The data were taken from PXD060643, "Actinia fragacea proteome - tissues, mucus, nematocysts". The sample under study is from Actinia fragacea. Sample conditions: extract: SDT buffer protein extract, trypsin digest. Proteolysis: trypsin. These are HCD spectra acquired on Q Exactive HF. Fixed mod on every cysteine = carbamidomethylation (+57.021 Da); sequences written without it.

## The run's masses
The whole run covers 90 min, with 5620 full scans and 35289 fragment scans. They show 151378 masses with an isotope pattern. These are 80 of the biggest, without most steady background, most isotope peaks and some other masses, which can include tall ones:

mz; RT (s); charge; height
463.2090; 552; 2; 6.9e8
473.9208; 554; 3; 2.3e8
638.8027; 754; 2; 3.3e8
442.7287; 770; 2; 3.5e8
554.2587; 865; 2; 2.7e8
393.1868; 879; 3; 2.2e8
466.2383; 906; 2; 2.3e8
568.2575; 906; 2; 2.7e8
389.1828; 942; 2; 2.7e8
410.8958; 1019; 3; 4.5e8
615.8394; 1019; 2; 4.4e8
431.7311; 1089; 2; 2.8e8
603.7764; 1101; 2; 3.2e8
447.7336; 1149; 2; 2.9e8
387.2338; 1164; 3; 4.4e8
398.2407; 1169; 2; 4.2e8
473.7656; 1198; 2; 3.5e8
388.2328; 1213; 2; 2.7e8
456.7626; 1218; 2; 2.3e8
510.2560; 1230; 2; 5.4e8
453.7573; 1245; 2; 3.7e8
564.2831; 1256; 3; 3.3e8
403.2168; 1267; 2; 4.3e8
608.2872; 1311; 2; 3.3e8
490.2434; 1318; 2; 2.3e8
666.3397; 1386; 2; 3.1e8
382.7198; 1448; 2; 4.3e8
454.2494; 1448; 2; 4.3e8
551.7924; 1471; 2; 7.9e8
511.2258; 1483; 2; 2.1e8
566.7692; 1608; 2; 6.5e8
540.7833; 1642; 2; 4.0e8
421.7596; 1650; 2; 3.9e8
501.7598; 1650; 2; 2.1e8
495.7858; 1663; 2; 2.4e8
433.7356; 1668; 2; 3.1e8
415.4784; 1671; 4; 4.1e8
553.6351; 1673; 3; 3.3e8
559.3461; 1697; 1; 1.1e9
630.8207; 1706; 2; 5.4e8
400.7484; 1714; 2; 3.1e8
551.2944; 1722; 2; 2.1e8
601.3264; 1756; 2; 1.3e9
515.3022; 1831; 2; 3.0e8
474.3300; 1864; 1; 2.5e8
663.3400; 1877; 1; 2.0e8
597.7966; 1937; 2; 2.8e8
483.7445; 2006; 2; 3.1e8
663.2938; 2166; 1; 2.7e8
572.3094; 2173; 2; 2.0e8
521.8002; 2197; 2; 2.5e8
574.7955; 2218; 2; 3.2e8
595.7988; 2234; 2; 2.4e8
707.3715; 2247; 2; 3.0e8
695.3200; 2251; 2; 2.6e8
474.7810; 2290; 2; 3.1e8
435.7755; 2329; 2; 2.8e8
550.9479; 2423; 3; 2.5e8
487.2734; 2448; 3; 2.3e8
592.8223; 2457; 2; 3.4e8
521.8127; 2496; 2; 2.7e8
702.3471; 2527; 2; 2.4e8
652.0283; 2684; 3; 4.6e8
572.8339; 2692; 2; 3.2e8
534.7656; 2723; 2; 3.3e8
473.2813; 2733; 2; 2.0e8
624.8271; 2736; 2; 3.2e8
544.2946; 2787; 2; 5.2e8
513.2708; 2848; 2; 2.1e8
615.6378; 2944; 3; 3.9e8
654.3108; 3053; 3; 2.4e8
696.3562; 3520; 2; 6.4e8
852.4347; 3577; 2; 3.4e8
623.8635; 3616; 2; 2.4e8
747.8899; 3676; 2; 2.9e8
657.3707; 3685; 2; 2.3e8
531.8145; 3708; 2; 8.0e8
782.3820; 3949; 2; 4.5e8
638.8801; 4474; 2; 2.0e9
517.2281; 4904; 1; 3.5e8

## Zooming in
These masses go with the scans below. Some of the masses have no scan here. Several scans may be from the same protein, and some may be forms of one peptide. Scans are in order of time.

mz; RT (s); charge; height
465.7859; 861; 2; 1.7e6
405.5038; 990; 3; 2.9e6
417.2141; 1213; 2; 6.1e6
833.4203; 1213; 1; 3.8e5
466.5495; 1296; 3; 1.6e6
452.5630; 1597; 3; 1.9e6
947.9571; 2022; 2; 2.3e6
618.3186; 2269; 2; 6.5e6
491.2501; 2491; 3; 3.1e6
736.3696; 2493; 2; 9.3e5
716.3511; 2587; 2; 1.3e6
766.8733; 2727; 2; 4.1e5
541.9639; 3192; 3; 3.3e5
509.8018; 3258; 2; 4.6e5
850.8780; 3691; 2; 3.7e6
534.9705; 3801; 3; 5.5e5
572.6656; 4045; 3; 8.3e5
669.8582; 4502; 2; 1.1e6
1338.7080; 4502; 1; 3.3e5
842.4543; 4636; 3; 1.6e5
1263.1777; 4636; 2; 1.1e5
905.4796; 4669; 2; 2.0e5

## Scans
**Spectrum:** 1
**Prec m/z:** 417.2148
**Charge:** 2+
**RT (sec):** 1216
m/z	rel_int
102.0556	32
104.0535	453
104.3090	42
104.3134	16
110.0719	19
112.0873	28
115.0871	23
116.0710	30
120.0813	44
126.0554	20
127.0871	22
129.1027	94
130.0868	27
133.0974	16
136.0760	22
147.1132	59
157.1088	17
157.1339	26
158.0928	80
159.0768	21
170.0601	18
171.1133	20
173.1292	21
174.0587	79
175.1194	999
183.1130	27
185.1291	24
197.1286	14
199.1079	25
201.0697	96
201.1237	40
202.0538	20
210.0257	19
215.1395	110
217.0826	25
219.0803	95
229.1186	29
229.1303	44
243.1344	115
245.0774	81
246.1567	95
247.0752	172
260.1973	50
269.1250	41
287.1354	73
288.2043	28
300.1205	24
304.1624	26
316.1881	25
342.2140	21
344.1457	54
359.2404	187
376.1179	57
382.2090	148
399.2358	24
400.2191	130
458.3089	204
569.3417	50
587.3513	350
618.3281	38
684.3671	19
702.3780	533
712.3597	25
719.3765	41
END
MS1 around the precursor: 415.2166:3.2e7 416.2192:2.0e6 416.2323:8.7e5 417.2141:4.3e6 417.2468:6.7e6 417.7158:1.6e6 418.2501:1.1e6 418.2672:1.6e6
Putative peptide: MDEVIAR
ID confidence: confident
Next best: none
Source protein: Retinal dehydrogenase 1-like (LOC116289168, A0A6P8HH62, Actinia tenebrosa)
Fragment matches:
102.0556	imm. E
104.0535	imm. M
112.0873	imm. R-17
157.1088	y1-18
157.1339	internal IA-28
158.0928	y1-17
175.1194	y1
185.1291	internal IA
201.1237	internal EV-28
217.0826	internal DE-28
219.0803	a2
229.1186	internal EV
229.1303	y2-17
245.0774	internal DE
246.1567	y2
247.0752	b2
342.2140	y3-17
344.1457	internal DEV
359.2404	y3
376.1179	b3
458.3089	y4
569.3417	y5-18
587.3513	y5
684.3671	y6-18
702.3780	y6

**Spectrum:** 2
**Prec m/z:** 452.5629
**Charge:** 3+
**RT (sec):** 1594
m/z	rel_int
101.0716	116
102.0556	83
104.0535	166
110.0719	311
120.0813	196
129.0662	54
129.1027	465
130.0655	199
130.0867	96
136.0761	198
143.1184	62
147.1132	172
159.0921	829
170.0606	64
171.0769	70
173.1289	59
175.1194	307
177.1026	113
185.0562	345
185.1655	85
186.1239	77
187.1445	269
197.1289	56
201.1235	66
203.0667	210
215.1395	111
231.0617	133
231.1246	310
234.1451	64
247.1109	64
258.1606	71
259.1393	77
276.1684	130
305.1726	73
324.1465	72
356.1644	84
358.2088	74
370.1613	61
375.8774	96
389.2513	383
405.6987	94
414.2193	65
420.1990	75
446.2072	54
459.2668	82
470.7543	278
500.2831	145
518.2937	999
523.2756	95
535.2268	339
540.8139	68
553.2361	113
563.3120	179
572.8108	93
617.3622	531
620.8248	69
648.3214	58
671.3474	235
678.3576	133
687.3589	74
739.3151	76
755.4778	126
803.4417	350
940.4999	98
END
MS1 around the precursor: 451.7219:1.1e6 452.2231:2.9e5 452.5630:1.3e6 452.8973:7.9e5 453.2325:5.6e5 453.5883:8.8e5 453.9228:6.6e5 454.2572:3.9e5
Putative peptide: DDGKHWVELTR
ID confidence: confident
Next best: none
Source protein: Uncharacterized protein LOC116300735 (LOC116300735, A0A6P8IFK0, Actinia tenebrosa)
Fragment matches:
102.0556	imm. E
110.0719	imm. H
159.0921	imm. W
175.1194	y1
186.1239	y3-18^2+
187.1445	internal LT-28
197.1289	internal LT-18
203.0667	a2
215.1395	internal LT
231.0617	b2
259.1393	y2-17
276.1684	y2
324.1465	internal HW
370.1613	b6^2+
375.8774	y9^3+
389.2513	y3
414.2193	y10^3+
470.7543	y7^2+
500.2831	y4-18
518.2937	y4
535.2268	b5-18
553.2361	b5
563.3120	y9^2+
617.3622	y5
620.8248	y10^2+
739.3151	b6
803.4417	y6
940.4999	y7

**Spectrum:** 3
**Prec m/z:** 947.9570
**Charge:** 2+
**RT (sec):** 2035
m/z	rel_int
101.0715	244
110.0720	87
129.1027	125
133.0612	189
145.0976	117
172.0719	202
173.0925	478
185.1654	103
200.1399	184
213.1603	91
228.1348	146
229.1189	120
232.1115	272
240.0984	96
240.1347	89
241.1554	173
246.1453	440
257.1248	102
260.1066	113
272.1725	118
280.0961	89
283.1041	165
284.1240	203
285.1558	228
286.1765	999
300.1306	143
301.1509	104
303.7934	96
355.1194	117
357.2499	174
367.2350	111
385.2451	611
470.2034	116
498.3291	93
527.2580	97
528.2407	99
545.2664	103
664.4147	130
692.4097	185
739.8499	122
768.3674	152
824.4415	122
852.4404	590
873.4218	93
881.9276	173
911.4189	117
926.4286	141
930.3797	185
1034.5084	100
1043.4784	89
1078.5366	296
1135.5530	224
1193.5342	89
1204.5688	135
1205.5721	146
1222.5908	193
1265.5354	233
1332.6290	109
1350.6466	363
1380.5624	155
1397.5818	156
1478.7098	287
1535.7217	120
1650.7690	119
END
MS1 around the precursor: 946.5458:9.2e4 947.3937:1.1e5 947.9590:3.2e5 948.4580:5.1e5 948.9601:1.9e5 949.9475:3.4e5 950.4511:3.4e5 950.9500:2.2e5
Putative peptide: no reliable match

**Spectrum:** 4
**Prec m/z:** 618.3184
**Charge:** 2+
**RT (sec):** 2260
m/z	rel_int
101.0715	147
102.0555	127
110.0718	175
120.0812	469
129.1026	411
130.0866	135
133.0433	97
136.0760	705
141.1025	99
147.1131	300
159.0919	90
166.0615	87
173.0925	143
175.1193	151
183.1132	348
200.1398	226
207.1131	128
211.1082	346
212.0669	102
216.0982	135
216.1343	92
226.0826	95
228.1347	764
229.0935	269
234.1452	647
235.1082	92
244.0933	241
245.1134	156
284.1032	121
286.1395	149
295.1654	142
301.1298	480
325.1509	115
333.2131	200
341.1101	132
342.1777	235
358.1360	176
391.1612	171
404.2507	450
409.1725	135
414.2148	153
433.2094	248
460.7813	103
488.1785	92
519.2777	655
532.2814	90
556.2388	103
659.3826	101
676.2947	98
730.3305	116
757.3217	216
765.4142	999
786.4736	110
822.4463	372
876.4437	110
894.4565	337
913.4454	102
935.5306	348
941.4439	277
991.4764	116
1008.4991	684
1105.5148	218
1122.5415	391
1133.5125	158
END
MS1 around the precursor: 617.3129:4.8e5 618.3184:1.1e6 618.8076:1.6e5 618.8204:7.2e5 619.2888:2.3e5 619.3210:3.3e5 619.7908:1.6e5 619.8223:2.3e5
Putative peptide: INNEFVDAVSK
ID confidence: confident
Next best: none
Source protein: Retinal dehydrogenase 1-like (LOC116289168, A0A6P8HH62, Actinia tenebrosa)
Fragment matches:
102.0555	imm. E
120.0812	imm. F
129.1026	y1-18
130.0866	y1-17
147.1131	y1
200.1398	a2
211.1082	b2-17
216.0982	internal NE-28
216.1343	y2-18
226.0826	internal NE-18
228.1347	b2
229.0935	internal NN
234.1452	y2
244.0933	internal NE
286.1395	internal VDA
325.1509	b3-17
333.2131	y3
342.1777	b3
358.1360	internal NNE
391.1612	internal NEF
404.2507	y4
433.2094	internal FVDA
519.2777	y5
765.4142	y7
876.4437	y8-18
894.4565	y8
991.4764	y9-17
1008.4991	y9
1105.5148	y10-17
1122.5415	y10

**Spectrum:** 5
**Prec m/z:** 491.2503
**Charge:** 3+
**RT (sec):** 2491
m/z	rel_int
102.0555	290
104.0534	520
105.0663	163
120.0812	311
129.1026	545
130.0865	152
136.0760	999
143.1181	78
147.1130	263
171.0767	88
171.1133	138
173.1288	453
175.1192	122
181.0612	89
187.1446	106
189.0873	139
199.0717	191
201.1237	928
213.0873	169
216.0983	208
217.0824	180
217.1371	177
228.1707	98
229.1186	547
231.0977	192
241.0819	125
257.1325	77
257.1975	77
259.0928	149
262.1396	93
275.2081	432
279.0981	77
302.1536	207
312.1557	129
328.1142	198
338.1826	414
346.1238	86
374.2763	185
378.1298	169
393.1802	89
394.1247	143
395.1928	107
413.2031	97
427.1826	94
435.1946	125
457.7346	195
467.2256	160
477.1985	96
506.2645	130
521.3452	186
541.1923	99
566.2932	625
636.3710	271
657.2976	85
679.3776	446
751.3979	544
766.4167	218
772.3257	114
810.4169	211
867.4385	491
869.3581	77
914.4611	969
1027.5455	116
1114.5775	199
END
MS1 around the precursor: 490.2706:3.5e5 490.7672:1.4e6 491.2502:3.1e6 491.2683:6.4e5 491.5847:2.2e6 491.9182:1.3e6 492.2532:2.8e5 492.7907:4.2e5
Putative peptide: VEESIYDDFVKK
ID confidence: confident
Next best: none
Source protein: Retinal dehydrogenase 1-like (LOC116289168, A0A6P8HH62, Actinia tenebrosa)
Fragment matches:
102.0555	imm. E
120.0812	imm. F
129.1026	y1-18
130.0865	y1-17
136.0760	imm. Y
147.1130	y1
189.0873	internal ES-28
199.0717	internal ES-18
201.1237	a2
217.0824	internal ES
228.1707	internal VK
229.1186	b2
231.0977	internal EE-28
241.0819	internal EE-18
257.1975	y2-18
259.0928	internal EE
275.2081	y2
279.0981	internal YD
328.1142	internal EES-18
346.1238	internal EES
374.2763	y3
378.1298	internal DDF
394.1247	internal YDD
427.1826	b4-18
457.7346	y7^2+
477.1985	internal DDFV
521.3452	y4
541.1923	internal YDDF
636.3710	y5
751.3979	y6
914.4611	y7
1027.5455	y8
1114.5775	y9

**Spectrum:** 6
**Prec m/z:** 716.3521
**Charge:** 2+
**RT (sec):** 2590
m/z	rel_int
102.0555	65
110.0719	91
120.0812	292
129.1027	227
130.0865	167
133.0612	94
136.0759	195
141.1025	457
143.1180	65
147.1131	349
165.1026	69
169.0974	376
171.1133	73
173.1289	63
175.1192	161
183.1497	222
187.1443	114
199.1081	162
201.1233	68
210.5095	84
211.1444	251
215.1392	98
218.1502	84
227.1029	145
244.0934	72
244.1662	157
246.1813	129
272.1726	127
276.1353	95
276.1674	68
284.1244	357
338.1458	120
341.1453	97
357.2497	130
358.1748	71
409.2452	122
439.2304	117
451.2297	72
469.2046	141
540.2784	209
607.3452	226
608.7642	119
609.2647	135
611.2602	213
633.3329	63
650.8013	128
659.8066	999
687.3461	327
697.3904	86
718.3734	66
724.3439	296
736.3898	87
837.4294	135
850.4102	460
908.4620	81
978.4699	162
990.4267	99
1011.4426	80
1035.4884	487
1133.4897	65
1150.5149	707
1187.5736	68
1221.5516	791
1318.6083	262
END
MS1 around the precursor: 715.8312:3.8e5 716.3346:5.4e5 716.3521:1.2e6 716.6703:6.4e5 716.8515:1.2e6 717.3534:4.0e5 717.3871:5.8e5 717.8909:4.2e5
Putative peptide: IPADGQYFTYTR
ID confidence: confident
Next best: none
Source protein: Retinal dehydrogenase 1-like (LOC116289168, A0A6P8HH62, Actinia tenebrosa)
Fragment matches:
120.0812	imm. F
136.0759	imm. Y
141.1025	internal PA-28
169.0974	internal PA
175.1192	y1
183.1497	a2
211.1444	b2
244.0934	internal ADG
276.1674	y2
284.1244	internal PAD
341.1453	internal PADG
439.2304	y3
469.2046	internal PADGQ
540.2784	y4
650.8013	y11-18^2+
659.8066	y11^2+
687.3461	y5
850.4102	y6
978.4699	y7
1035.4884	y8
1133.4897	y9-17
1150.5149	y9
1221.5516	y10
1318.6083	y11

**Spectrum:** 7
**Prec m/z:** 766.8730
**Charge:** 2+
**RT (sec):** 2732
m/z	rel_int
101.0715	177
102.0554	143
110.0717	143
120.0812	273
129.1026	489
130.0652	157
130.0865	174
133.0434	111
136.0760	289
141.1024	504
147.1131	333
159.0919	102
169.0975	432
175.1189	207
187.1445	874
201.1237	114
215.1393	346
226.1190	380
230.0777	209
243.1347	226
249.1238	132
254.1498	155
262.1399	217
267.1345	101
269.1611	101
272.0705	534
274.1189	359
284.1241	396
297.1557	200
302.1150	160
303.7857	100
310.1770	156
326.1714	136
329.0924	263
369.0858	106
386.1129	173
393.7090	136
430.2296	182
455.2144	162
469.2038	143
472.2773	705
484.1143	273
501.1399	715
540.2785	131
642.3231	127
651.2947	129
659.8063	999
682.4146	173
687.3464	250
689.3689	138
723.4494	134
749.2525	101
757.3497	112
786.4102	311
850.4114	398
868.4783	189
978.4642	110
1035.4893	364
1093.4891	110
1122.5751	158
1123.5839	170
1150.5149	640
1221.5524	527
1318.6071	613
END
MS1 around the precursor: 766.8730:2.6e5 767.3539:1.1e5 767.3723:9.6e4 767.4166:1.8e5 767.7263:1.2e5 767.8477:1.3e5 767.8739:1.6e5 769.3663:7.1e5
Compared with scan 6, the neutral mass is about 101.04 Da heavier. The peaks in common include that scan's y5, y6, y7, y8, y9, y10, y11 and y11^2+.
Putative peptide: TIPADGQYFTYTR
ID confidence: confident
Next best: none
Source protein: Retinal dehydrogenase 1-like (LOC116289168, A0A6P8HH62, Actinia tenebrosa)
Fragment matches:
101.0715	imm. Q
120.0812	imm. F
136.0760	imm. Y
175.1189	y1
187.1445	a2
215.1393	b2
284.1241	internal PAD
469.2038	internal PADGQ
540.2785	y4
651.2947	y11-17^2+
659.8063	y11^2+
687.3464	y5
850.4114	y6
978.4642	y7
1035.4893	y8
1150.5149	y9
1221.5524	y10
1318.6071	y11

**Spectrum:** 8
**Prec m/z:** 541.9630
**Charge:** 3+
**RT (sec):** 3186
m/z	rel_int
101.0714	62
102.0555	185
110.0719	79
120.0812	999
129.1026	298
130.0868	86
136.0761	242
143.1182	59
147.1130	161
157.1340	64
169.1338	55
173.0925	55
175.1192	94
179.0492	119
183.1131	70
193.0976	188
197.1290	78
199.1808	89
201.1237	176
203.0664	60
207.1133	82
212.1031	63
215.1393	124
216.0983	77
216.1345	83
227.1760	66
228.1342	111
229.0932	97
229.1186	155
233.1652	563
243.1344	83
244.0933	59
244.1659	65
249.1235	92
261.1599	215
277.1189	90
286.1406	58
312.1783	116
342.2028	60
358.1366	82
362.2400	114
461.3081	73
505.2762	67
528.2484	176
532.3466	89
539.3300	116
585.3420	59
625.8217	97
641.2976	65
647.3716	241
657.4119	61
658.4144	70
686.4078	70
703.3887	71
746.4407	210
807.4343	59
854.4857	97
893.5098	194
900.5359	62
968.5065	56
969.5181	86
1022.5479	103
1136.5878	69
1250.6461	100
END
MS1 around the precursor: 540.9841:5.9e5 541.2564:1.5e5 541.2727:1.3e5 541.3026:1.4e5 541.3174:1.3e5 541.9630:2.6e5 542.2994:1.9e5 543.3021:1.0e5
Putative peptide: LFINNEFVDAVSKK
ID confidence: confident
Next best: none
Source protein: Retinal dehydrogenase 1-like (LOC116289168, A0A6P8HH62, Actinia tenebrosa)
Fragment matches:
102.0555	imm. E
120.0812	imm. F
129.1026	y1-18
130.0868	y1-17
147.1130	y1
216.0983	internal NE-28
216.1345	internal SK
228.1342	internal IN
229.0932	internal NN
233.1652	a2
244.0933	internal NE
249.1235	internal EF-28
261.1599	b2
277.1189	internal EF
286.1406	internal VDA
358.1366	internal NNE
362.2400	y3
461.3081	y4
532.3466	y5
625.8217	y11^2+
647.3716	y6
746.4407	y7
893.5098	y8
1022.5479	y9
1136.5878	y10
1250.6461	y11

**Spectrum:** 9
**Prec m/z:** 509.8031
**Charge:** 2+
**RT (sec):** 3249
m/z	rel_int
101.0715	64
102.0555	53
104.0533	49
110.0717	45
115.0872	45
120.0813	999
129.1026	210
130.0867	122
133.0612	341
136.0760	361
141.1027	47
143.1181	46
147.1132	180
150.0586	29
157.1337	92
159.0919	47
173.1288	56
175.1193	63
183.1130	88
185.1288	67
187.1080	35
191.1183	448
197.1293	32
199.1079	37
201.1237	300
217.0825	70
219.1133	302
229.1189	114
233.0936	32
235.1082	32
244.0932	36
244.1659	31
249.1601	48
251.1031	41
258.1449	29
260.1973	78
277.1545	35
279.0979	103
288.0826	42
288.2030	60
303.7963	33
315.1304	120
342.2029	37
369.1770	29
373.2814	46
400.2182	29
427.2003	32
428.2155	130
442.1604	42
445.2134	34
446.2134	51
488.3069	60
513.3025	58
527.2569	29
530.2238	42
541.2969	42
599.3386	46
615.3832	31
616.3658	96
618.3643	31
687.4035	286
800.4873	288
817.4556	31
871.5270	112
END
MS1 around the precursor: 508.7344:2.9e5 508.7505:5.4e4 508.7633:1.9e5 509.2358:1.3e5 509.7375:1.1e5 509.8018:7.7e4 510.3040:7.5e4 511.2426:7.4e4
Putative peptide: FALAQDILK
ID confidence: confident
Next best: none
Source protein: Ras-related protein Rab-10-like (LOC116288458, A0A6P8H6Y4, Actinia tenebrosa)
Fragment matches:
101.0715	imm. Q
120.0813	imm. F
129.1026	y1-18
130.0867	y1-17
147.1132	y1
157.1337	internal AL-28
185.1288	internal AL
191.1183	a2
201.1237	internal DI-28
219.1133	b2
229.1189	internal DI
244.0932	internal QD
260.1973	y2
315.1304	internal AQD
342.2029	internal DIL
373.2814	y3
428.2155	internal LAQD
488.3069	y4
599.3386	y5-17
616.3658	y5
687.4035	y6
800.4873	y7
871.5270	y8

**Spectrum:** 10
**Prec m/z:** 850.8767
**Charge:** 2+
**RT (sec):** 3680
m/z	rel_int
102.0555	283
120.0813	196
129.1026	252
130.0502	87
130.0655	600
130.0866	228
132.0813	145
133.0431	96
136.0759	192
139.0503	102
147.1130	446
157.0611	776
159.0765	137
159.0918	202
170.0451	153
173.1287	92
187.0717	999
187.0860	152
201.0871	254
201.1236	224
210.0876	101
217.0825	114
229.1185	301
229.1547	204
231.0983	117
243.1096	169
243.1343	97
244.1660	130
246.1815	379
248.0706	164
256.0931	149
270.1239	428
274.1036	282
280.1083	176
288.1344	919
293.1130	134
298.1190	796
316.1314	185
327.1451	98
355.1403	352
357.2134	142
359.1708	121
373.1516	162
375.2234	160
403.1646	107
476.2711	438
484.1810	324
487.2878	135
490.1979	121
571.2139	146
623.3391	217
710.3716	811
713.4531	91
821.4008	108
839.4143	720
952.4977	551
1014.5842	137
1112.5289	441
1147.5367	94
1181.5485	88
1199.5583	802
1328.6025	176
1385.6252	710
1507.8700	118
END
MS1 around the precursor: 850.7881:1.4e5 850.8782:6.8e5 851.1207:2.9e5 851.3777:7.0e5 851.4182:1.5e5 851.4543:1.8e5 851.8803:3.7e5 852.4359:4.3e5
Putative peptide: EWGESCLESFTEVK
ID confidence: confident
Next best: none
Source protein: Retinal dehydrogenase 1-like (LOC116289168, A0A6P8HH62, Actinia tenebrosa)
Fragment matches:
102.0555	a1
120.0813	imm. F
129.1026	y1-18
130.0866	y1-17
133.0431	imm. C(cam)
147.1130	y1
159.0765	internal GE-28
159.0918	imm. W
187.0717	internal GE
201.1236	internal EV-28
217.0825	internal ES
229.1185	internal EV
229.1547	y2-17
231.0983	internal TE
243.1343	internal LE
246.1815	y2
248.0706	internal SC
256.0931	internal GES-18
274.1036	internal GES
288.1344	a2
298.1190	b2-18
316.1314	b2
355.1403	b3-18
357.2134	y3-18
373.1516	b3
375.2234	y3
403.1646	internal CLE
476.2711	y4
484.1810	b4-18
490.1979	internal ESCL
571.2139	b5-18
623.3391	y5
710.3716	y6
821.4008	y7-18
839.4143	y7
952.4977	y8
1112.5289	y9
1181.5485	y10-18
1199.5583	y10
1328.6025	y11
1385.6252	y12

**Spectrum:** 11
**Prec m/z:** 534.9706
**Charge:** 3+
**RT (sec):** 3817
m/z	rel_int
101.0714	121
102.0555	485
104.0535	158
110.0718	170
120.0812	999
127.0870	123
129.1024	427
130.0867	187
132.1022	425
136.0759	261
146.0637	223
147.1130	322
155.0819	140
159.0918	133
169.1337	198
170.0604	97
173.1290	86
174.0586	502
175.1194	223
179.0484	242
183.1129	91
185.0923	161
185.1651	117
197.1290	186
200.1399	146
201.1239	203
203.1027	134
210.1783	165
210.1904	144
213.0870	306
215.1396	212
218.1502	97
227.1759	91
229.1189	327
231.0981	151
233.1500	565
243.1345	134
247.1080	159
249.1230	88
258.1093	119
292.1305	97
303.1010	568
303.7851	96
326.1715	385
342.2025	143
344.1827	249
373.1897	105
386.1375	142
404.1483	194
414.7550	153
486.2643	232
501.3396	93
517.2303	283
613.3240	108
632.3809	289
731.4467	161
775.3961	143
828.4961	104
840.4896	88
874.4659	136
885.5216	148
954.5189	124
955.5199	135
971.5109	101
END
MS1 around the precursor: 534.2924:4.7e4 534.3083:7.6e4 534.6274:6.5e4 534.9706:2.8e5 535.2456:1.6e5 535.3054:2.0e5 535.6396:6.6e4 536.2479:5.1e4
Putative peptide: AKEEIFGPVMQILK
ID confidence: confident
Next best: none
Source protein: Retinal dehydrogenase 1-like (LOC116289168, A0A6P8HH62, Actinia tenebrosa)
Fragment matches:
101.0714	imm. Q
102.0555	imm. E
104.0535	imm. M
120.0812	imm. F
129.1024	y1-18
130.0867	y1-17
147.1130	y1
183.1129	b2-17
200.1399	b2
373.1897	internal MQI
414.7550	y7^2+
486.2643	b9^2+
501.3396	y4
632.3809	y5
731.4467	y6
775.3961	b7
828.4961	y7
885.5216	y8
971.5109	b9

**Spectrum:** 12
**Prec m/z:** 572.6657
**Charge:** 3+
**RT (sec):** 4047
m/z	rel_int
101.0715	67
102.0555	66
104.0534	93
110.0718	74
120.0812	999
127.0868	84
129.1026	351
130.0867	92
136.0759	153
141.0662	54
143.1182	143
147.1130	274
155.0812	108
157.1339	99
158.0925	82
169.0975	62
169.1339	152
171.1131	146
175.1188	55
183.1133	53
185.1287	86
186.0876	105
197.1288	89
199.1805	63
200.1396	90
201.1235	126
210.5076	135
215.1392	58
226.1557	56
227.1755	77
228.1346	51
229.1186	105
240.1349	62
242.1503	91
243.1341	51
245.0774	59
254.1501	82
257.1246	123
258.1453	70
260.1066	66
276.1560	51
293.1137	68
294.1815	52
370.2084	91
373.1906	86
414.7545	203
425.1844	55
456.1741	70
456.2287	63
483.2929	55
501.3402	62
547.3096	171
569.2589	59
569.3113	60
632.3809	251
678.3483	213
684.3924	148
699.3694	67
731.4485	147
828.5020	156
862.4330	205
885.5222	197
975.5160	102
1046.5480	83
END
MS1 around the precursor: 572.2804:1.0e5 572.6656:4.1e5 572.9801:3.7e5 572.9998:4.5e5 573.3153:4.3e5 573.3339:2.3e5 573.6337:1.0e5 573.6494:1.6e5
Relative to scan 11, the neutral mass is about 113.09 Da heavier. Recurring here: that scan's y1, y4, y5, y6, y7, y7^2+ and y8.
Putative peptide: IAKEEIFGPVMQILK
ID confidence: confident
Next best: none
Source protein: Retinal dehydrogenase 1-like (LOC116289168, A0A6P8HH62, Actinia tenebrosa)
Fragment matches:
101.0715	imm. Q
102.0555	imm. E
104.0534	imm. M
120.0812	imm. F
129.1026	y1-18
130.0867	y1-17
147.1130	y1
157.1339	a2
185.1287	b2
254.1501	internal GPV
373.1906	internal MQI
414.7545	y7^2+
456.2287	internal PVMQ
501.3402	y4
569.3113	internal PVMQI
632.3809	y5
684.3924	b6
731.4485	y6
828.5020	y7
885.5222	y8

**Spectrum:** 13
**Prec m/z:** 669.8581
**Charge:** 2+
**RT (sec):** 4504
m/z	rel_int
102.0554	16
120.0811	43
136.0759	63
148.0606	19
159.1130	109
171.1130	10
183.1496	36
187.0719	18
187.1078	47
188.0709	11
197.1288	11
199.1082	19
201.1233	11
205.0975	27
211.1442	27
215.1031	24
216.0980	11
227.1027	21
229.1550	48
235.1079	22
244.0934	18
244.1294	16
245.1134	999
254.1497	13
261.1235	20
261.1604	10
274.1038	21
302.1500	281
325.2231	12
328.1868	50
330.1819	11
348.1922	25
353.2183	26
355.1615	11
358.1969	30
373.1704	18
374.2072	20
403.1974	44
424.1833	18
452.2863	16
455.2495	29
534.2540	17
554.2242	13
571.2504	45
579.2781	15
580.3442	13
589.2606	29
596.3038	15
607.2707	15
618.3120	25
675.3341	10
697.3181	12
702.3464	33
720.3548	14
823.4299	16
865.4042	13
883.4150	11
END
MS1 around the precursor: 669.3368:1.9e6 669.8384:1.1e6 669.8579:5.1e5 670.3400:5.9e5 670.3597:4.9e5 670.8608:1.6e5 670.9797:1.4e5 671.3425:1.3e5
Putative peptide: NEPVGVVGAITPW
ID confidence: confident
Next best: none
Source protein: Retinal dehydrogenase 1-like (LOC116289168, A0A6P8HH62, Actinia tenebrosa)
Fragment matches:
102.0554	imm. E
205.0975	y1
216.0980	a2
244.0934	b2
302.1500	y2
403.1974	y3
579.2781	b6-17
596.3038	b6
823.4299	b9

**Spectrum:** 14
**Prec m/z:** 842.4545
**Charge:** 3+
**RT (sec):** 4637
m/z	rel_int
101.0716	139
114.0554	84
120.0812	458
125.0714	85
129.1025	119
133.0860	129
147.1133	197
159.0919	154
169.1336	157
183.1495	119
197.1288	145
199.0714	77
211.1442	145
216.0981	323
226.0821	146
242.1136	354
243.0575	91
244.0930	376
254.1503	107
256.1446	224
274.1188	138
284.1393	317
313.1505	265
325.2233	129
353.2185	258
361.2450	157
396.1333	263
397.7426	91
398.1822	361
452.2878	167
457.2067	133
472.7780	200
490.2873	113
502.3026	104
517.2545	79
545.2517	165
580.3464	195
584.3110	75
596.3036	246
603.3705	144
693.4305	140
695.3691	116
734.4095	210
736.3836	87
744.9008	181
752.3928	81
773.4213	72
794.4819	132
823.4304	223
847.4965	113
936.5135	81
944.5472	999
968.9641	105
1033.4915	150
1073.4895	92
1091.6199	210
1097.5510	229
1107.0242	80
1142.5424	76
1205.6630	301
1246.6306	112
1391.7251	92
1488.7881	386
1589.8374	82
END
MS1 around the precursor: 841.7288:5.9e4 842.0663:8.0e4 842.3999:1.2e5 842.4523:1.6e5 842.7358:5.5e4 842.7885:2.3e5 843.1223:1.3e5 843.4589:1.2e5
Relative to scan 13, the neutral mass is about 1186.64 Da heavier. Shared peaks include that scan's b2, b6 and b9. Shifted by that mass: scan 13's y2 to 1488.7881 (y12 here), y3 to 1589.8374 (y13 here).
Putative peptide: NEPVGVVGAITPWNFPLMLETLK
ID confidence: confident
Next best: none
Source protein: Retinal dehydrogenase 1-like (LOC116289168, A0A6P8HH62, Actinia tenebrosa)
Fragment matches:
120.0812	imm. F
129.1025	y1-18
147.1133	y1
159.0919	imm. W
169.1336	internal PV-28
183.1495	internal PL-28
197.1288	internal PV
211.1442	internal PL
216.0981	a2
226.0821	b2-18
244.0930	b2
254.1503	internal PVG
256.1446	internal PW-28
284.1393	internal PW
313.1505	a3
353.2185	internal PVGV
361.2450	y3
398.1822	internal PWN
452.2878	internal PVGVV
472.7780	y8^2+
490.2873	y4
545.2517	internal PWNF
584.3110	internal PLMLE
596.3036	b6
603.3705	y5
695.3691	b7
734.4095	y6
736.3836	y12-17^2+
744.9008	y12^2+
752.3928	b8
823.4304	b9
847.4965	y7
936.5135	b10
944.5472	y8
1091.6199	y9
1205.6630	y10
1488.7881	y12
1589.8374	y13

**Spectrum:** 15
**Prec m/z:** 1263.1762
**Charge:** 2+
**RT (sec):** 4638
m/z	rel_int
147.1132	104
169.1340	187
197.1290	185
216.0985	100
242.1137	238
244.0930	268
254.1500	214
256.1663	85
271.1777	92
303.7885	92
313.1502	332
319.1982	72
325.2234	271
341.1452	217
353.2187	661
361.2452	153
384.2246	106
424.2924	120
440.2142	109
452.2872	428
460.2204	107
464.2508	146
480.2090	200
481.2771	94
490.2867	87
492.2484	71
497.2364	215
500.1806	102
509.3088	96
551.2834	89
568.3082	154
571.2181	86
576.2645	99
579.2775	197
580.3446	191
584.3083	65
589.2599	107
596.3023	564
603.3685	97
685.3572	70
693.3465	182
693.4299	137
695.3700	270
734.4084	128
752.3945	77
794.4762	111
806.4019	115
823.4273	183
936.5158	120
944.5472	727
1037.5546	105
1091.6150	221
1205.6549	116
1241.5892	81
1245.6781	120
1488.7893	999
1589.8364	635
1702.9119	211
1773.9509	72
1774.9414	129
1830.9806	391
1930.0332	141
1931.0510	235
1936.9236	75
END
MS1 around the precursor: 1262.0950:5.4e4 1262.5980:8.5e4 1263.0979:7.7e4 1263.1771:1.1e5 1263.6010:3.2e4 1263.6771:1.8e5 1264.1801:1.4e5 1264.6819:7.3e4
Same neutral mass as scan 14, at another charge and at about the same time. Recurring here: scan 14's y4, y5, y6, y8, y9, y10, y12 and y13.
Putative peptide: NEPVGVVGAITPWNFPLMLETLK
ID confidence: confident
Next best: none
Source protein: Retinal dehydrogenase 1-like (LOC116289168, A0A6P8HH62, Actinia tenebrosa)
Fragment matches:
147.1132	y1
169.1340	internal PV-28
197.1290	internal PV
216.0985	a2
244.0930	b2
254.1500	internal PVG
256.1663	internal VGV
313.1502	a3
341.1452	b3
353.2187	internal PVGV
361.2452	y3
440.2142	b4
452.2872	internal PVGVV
480.2090	b5-17
490.2867	y4
497.2364	b5
509.3088	internal PVGVVG
568.3082	a6
579.2775	b6-17
584.3083	internal PLMLE
596.3023	b6
603.3685	y5
685.3572	internal PLMLET
695.3700	b7
734.4084	y6
752.3945	b8
806.4019	b9-17
823.4273	b9
936.5158	b10
944.5472	y8
1037.5546	b11
1091.6150	y9
1205.6549	y10
1488.7893	y12
1589.8364	y13
1702.9119	y14
1773.9509	y15
1774.9414	b17-17
1830.9806	y16
1930.0332	y17
1931.0510	y17 isotope

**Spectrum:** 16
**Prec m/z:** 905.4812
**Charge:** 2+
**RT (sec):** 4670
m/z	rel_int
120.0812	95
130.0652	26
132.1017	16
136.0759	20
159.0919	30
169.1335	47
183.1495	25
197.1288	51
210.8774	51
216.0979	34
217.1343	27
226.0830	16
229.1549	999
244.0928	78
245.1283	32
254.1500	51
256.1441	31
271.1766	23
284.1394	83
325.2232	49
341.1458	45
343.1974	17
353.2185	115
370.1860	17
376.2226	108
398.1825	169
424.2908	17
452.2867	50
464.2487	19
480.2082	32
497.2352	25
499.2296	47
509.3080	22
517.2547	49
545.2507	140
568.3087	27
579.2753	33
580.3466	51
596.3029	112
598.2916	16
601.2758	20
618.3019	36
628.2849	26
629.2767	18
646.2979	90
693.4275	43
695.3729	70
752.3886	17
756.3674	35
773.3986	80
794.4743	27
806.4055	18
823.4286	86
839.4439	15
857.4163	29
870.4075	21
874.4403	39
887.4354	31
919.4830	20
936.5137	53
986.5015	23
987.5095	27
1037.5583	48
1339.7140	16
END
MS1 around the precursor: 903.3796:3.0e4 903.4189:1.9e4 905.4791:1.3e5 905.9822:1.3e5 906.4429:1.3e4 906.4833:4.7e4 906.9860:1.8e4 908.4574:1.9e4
Relative to scan 13, the neutral mass is about 471.25 Da heavier. Shared peaks include scan 13's b2, b6 and b9. Moved by the same mass: that scan's y2 to 773.3986 (y6 here), y3 to 874.4403 (y7 here).
Putative peptide: NEPVGVVGAITPWNFPL
ID confidence: confident
Next best: none
Source protein: Retinal dehydrogenase 1-like (LOC116289168, A0A6P8HH62, Actinia tenebrosa)
Fragment matches:
120.0812	imm. F
132.1017	y1
159.0919	imm. W
169.1335	internal PV-28
197.1288	internal PV
216.0979	a2
217.1343	internal FP-28
226.0830	b2-18
229.1549	y2
244.0928	b2
245.1283	internal FP
254.1500	internal PVG
256.1441	internal PW-28
284.1394	internal PW
341.1458	b3
343.1974	internal GAIT
353.2185	internal PVGV
376.2226	y3
398.1825	internal PWN
452.2867	internal PVGVV
480.2082	b5-17
497.2352	b5
499.2296	internal TPWN
509.3080	internal PVGVVG
545.2507	internal PWNF
568.3087	a6
579.2753	b6-17
596.3029	b6
695.3729	b7
752.3886	b8
756.3674	y6-17
773.3986	y6
806.4055	b9-17
823.4286	b9
857.4163	y7-17
874.4403	y7
919.4830	b10-17
936.5137	b10
1037.5583	b11

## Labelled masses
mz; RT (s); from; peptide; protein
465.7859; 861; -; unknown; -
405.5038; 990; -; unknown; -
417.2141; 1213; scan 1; MDEVIAR; Retinal dehydrogenase 1-like (A0A6P8HH62)
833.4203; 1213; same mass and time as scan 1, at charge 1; MDEVIAR; Retinal dehydrogenase 1-like (A0A6P8HH62)
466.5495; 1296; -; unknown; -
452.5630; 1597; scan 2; DDGKHWVELTR; Uncharacterized protein LOC116300735 (A0A6P8IFK0)
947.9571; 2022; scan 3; unknown; -
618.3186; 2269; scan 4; INNEFVDAVSK; Retinal dehydrogenase 1-like (A0A6P8HH62)
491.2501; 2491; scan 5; VEESIYDDFVKK; Retinal dehydrogenase 1-like (A0A6P8HH62)
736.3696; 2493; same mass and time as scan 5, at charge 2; VEESIYDDFVKK; Retinal dehydrogenase 1-like (A0A6P8HH62)
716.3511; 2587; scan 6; IPADGQYFTYTR; Retinal dehydrogenase 1-like (A0A6P8HH62)
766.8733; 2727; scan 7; TIPADGQYFTYTR; Retinal dehydrogenase 1-like (A0A6P8HH62)
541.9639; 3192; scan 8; LFINNEFVDAVSKK; Retinal dehydrogenase 1-like (A0A6P8HH62)
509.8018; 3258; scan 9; FALAQDILK; Ras-related protein Rab-10-like (A0A6P8H6Y4)
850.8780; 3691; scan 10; EWGESCLESFTEVK; Retinal dehydrogenase 1-like (A0A6P8HH62)
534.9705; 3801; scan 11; AKEEIFGPVMQILK; Retinal dehydrogenase 1-like (A0A6P8HH62)
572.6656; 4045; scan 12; IAKEEIFGPVMQILK; Retinal dehydrogenase 1-like (A0A6P8HH62)
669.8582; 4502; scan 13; NEPVGVVGAITPW; Retinal dehydrogenase 1-like (A0A6P8HH62)
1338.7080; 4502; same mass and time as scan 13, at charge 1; NEPVGVVGAITPW; Retinal dehydrogenase 1-like (A0A6P8HH62)
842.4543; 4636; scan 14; NEPVGVVGAITPWNFPLMLETLK; Retinal dehydrogenase 1-like (A0A6P8HH62)
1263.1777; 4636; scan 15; NEPVGVVGAITPWNFPLMLETLK; Retinal dehydrogenase 1-like (A0A6P8HH62)
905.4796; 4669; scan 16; NEPVGVVGAITPWNFPL; Retinal dehydrogenase 1-like (A0A6P8HH62)

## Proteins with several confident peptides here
- Scans 1, 4, 5, 6, 7, 8, 10, 11, 12, 13, 14, 15 and 16: 12 peptides of Retinal dehydrogenase 1-like (LOC116289168, A0A6P8HH62, Actinia tenebrosa). These scans cover residues 11-24, 131-166, 298-309, 383-397, 401-407 and 464-477 of its 488 residues.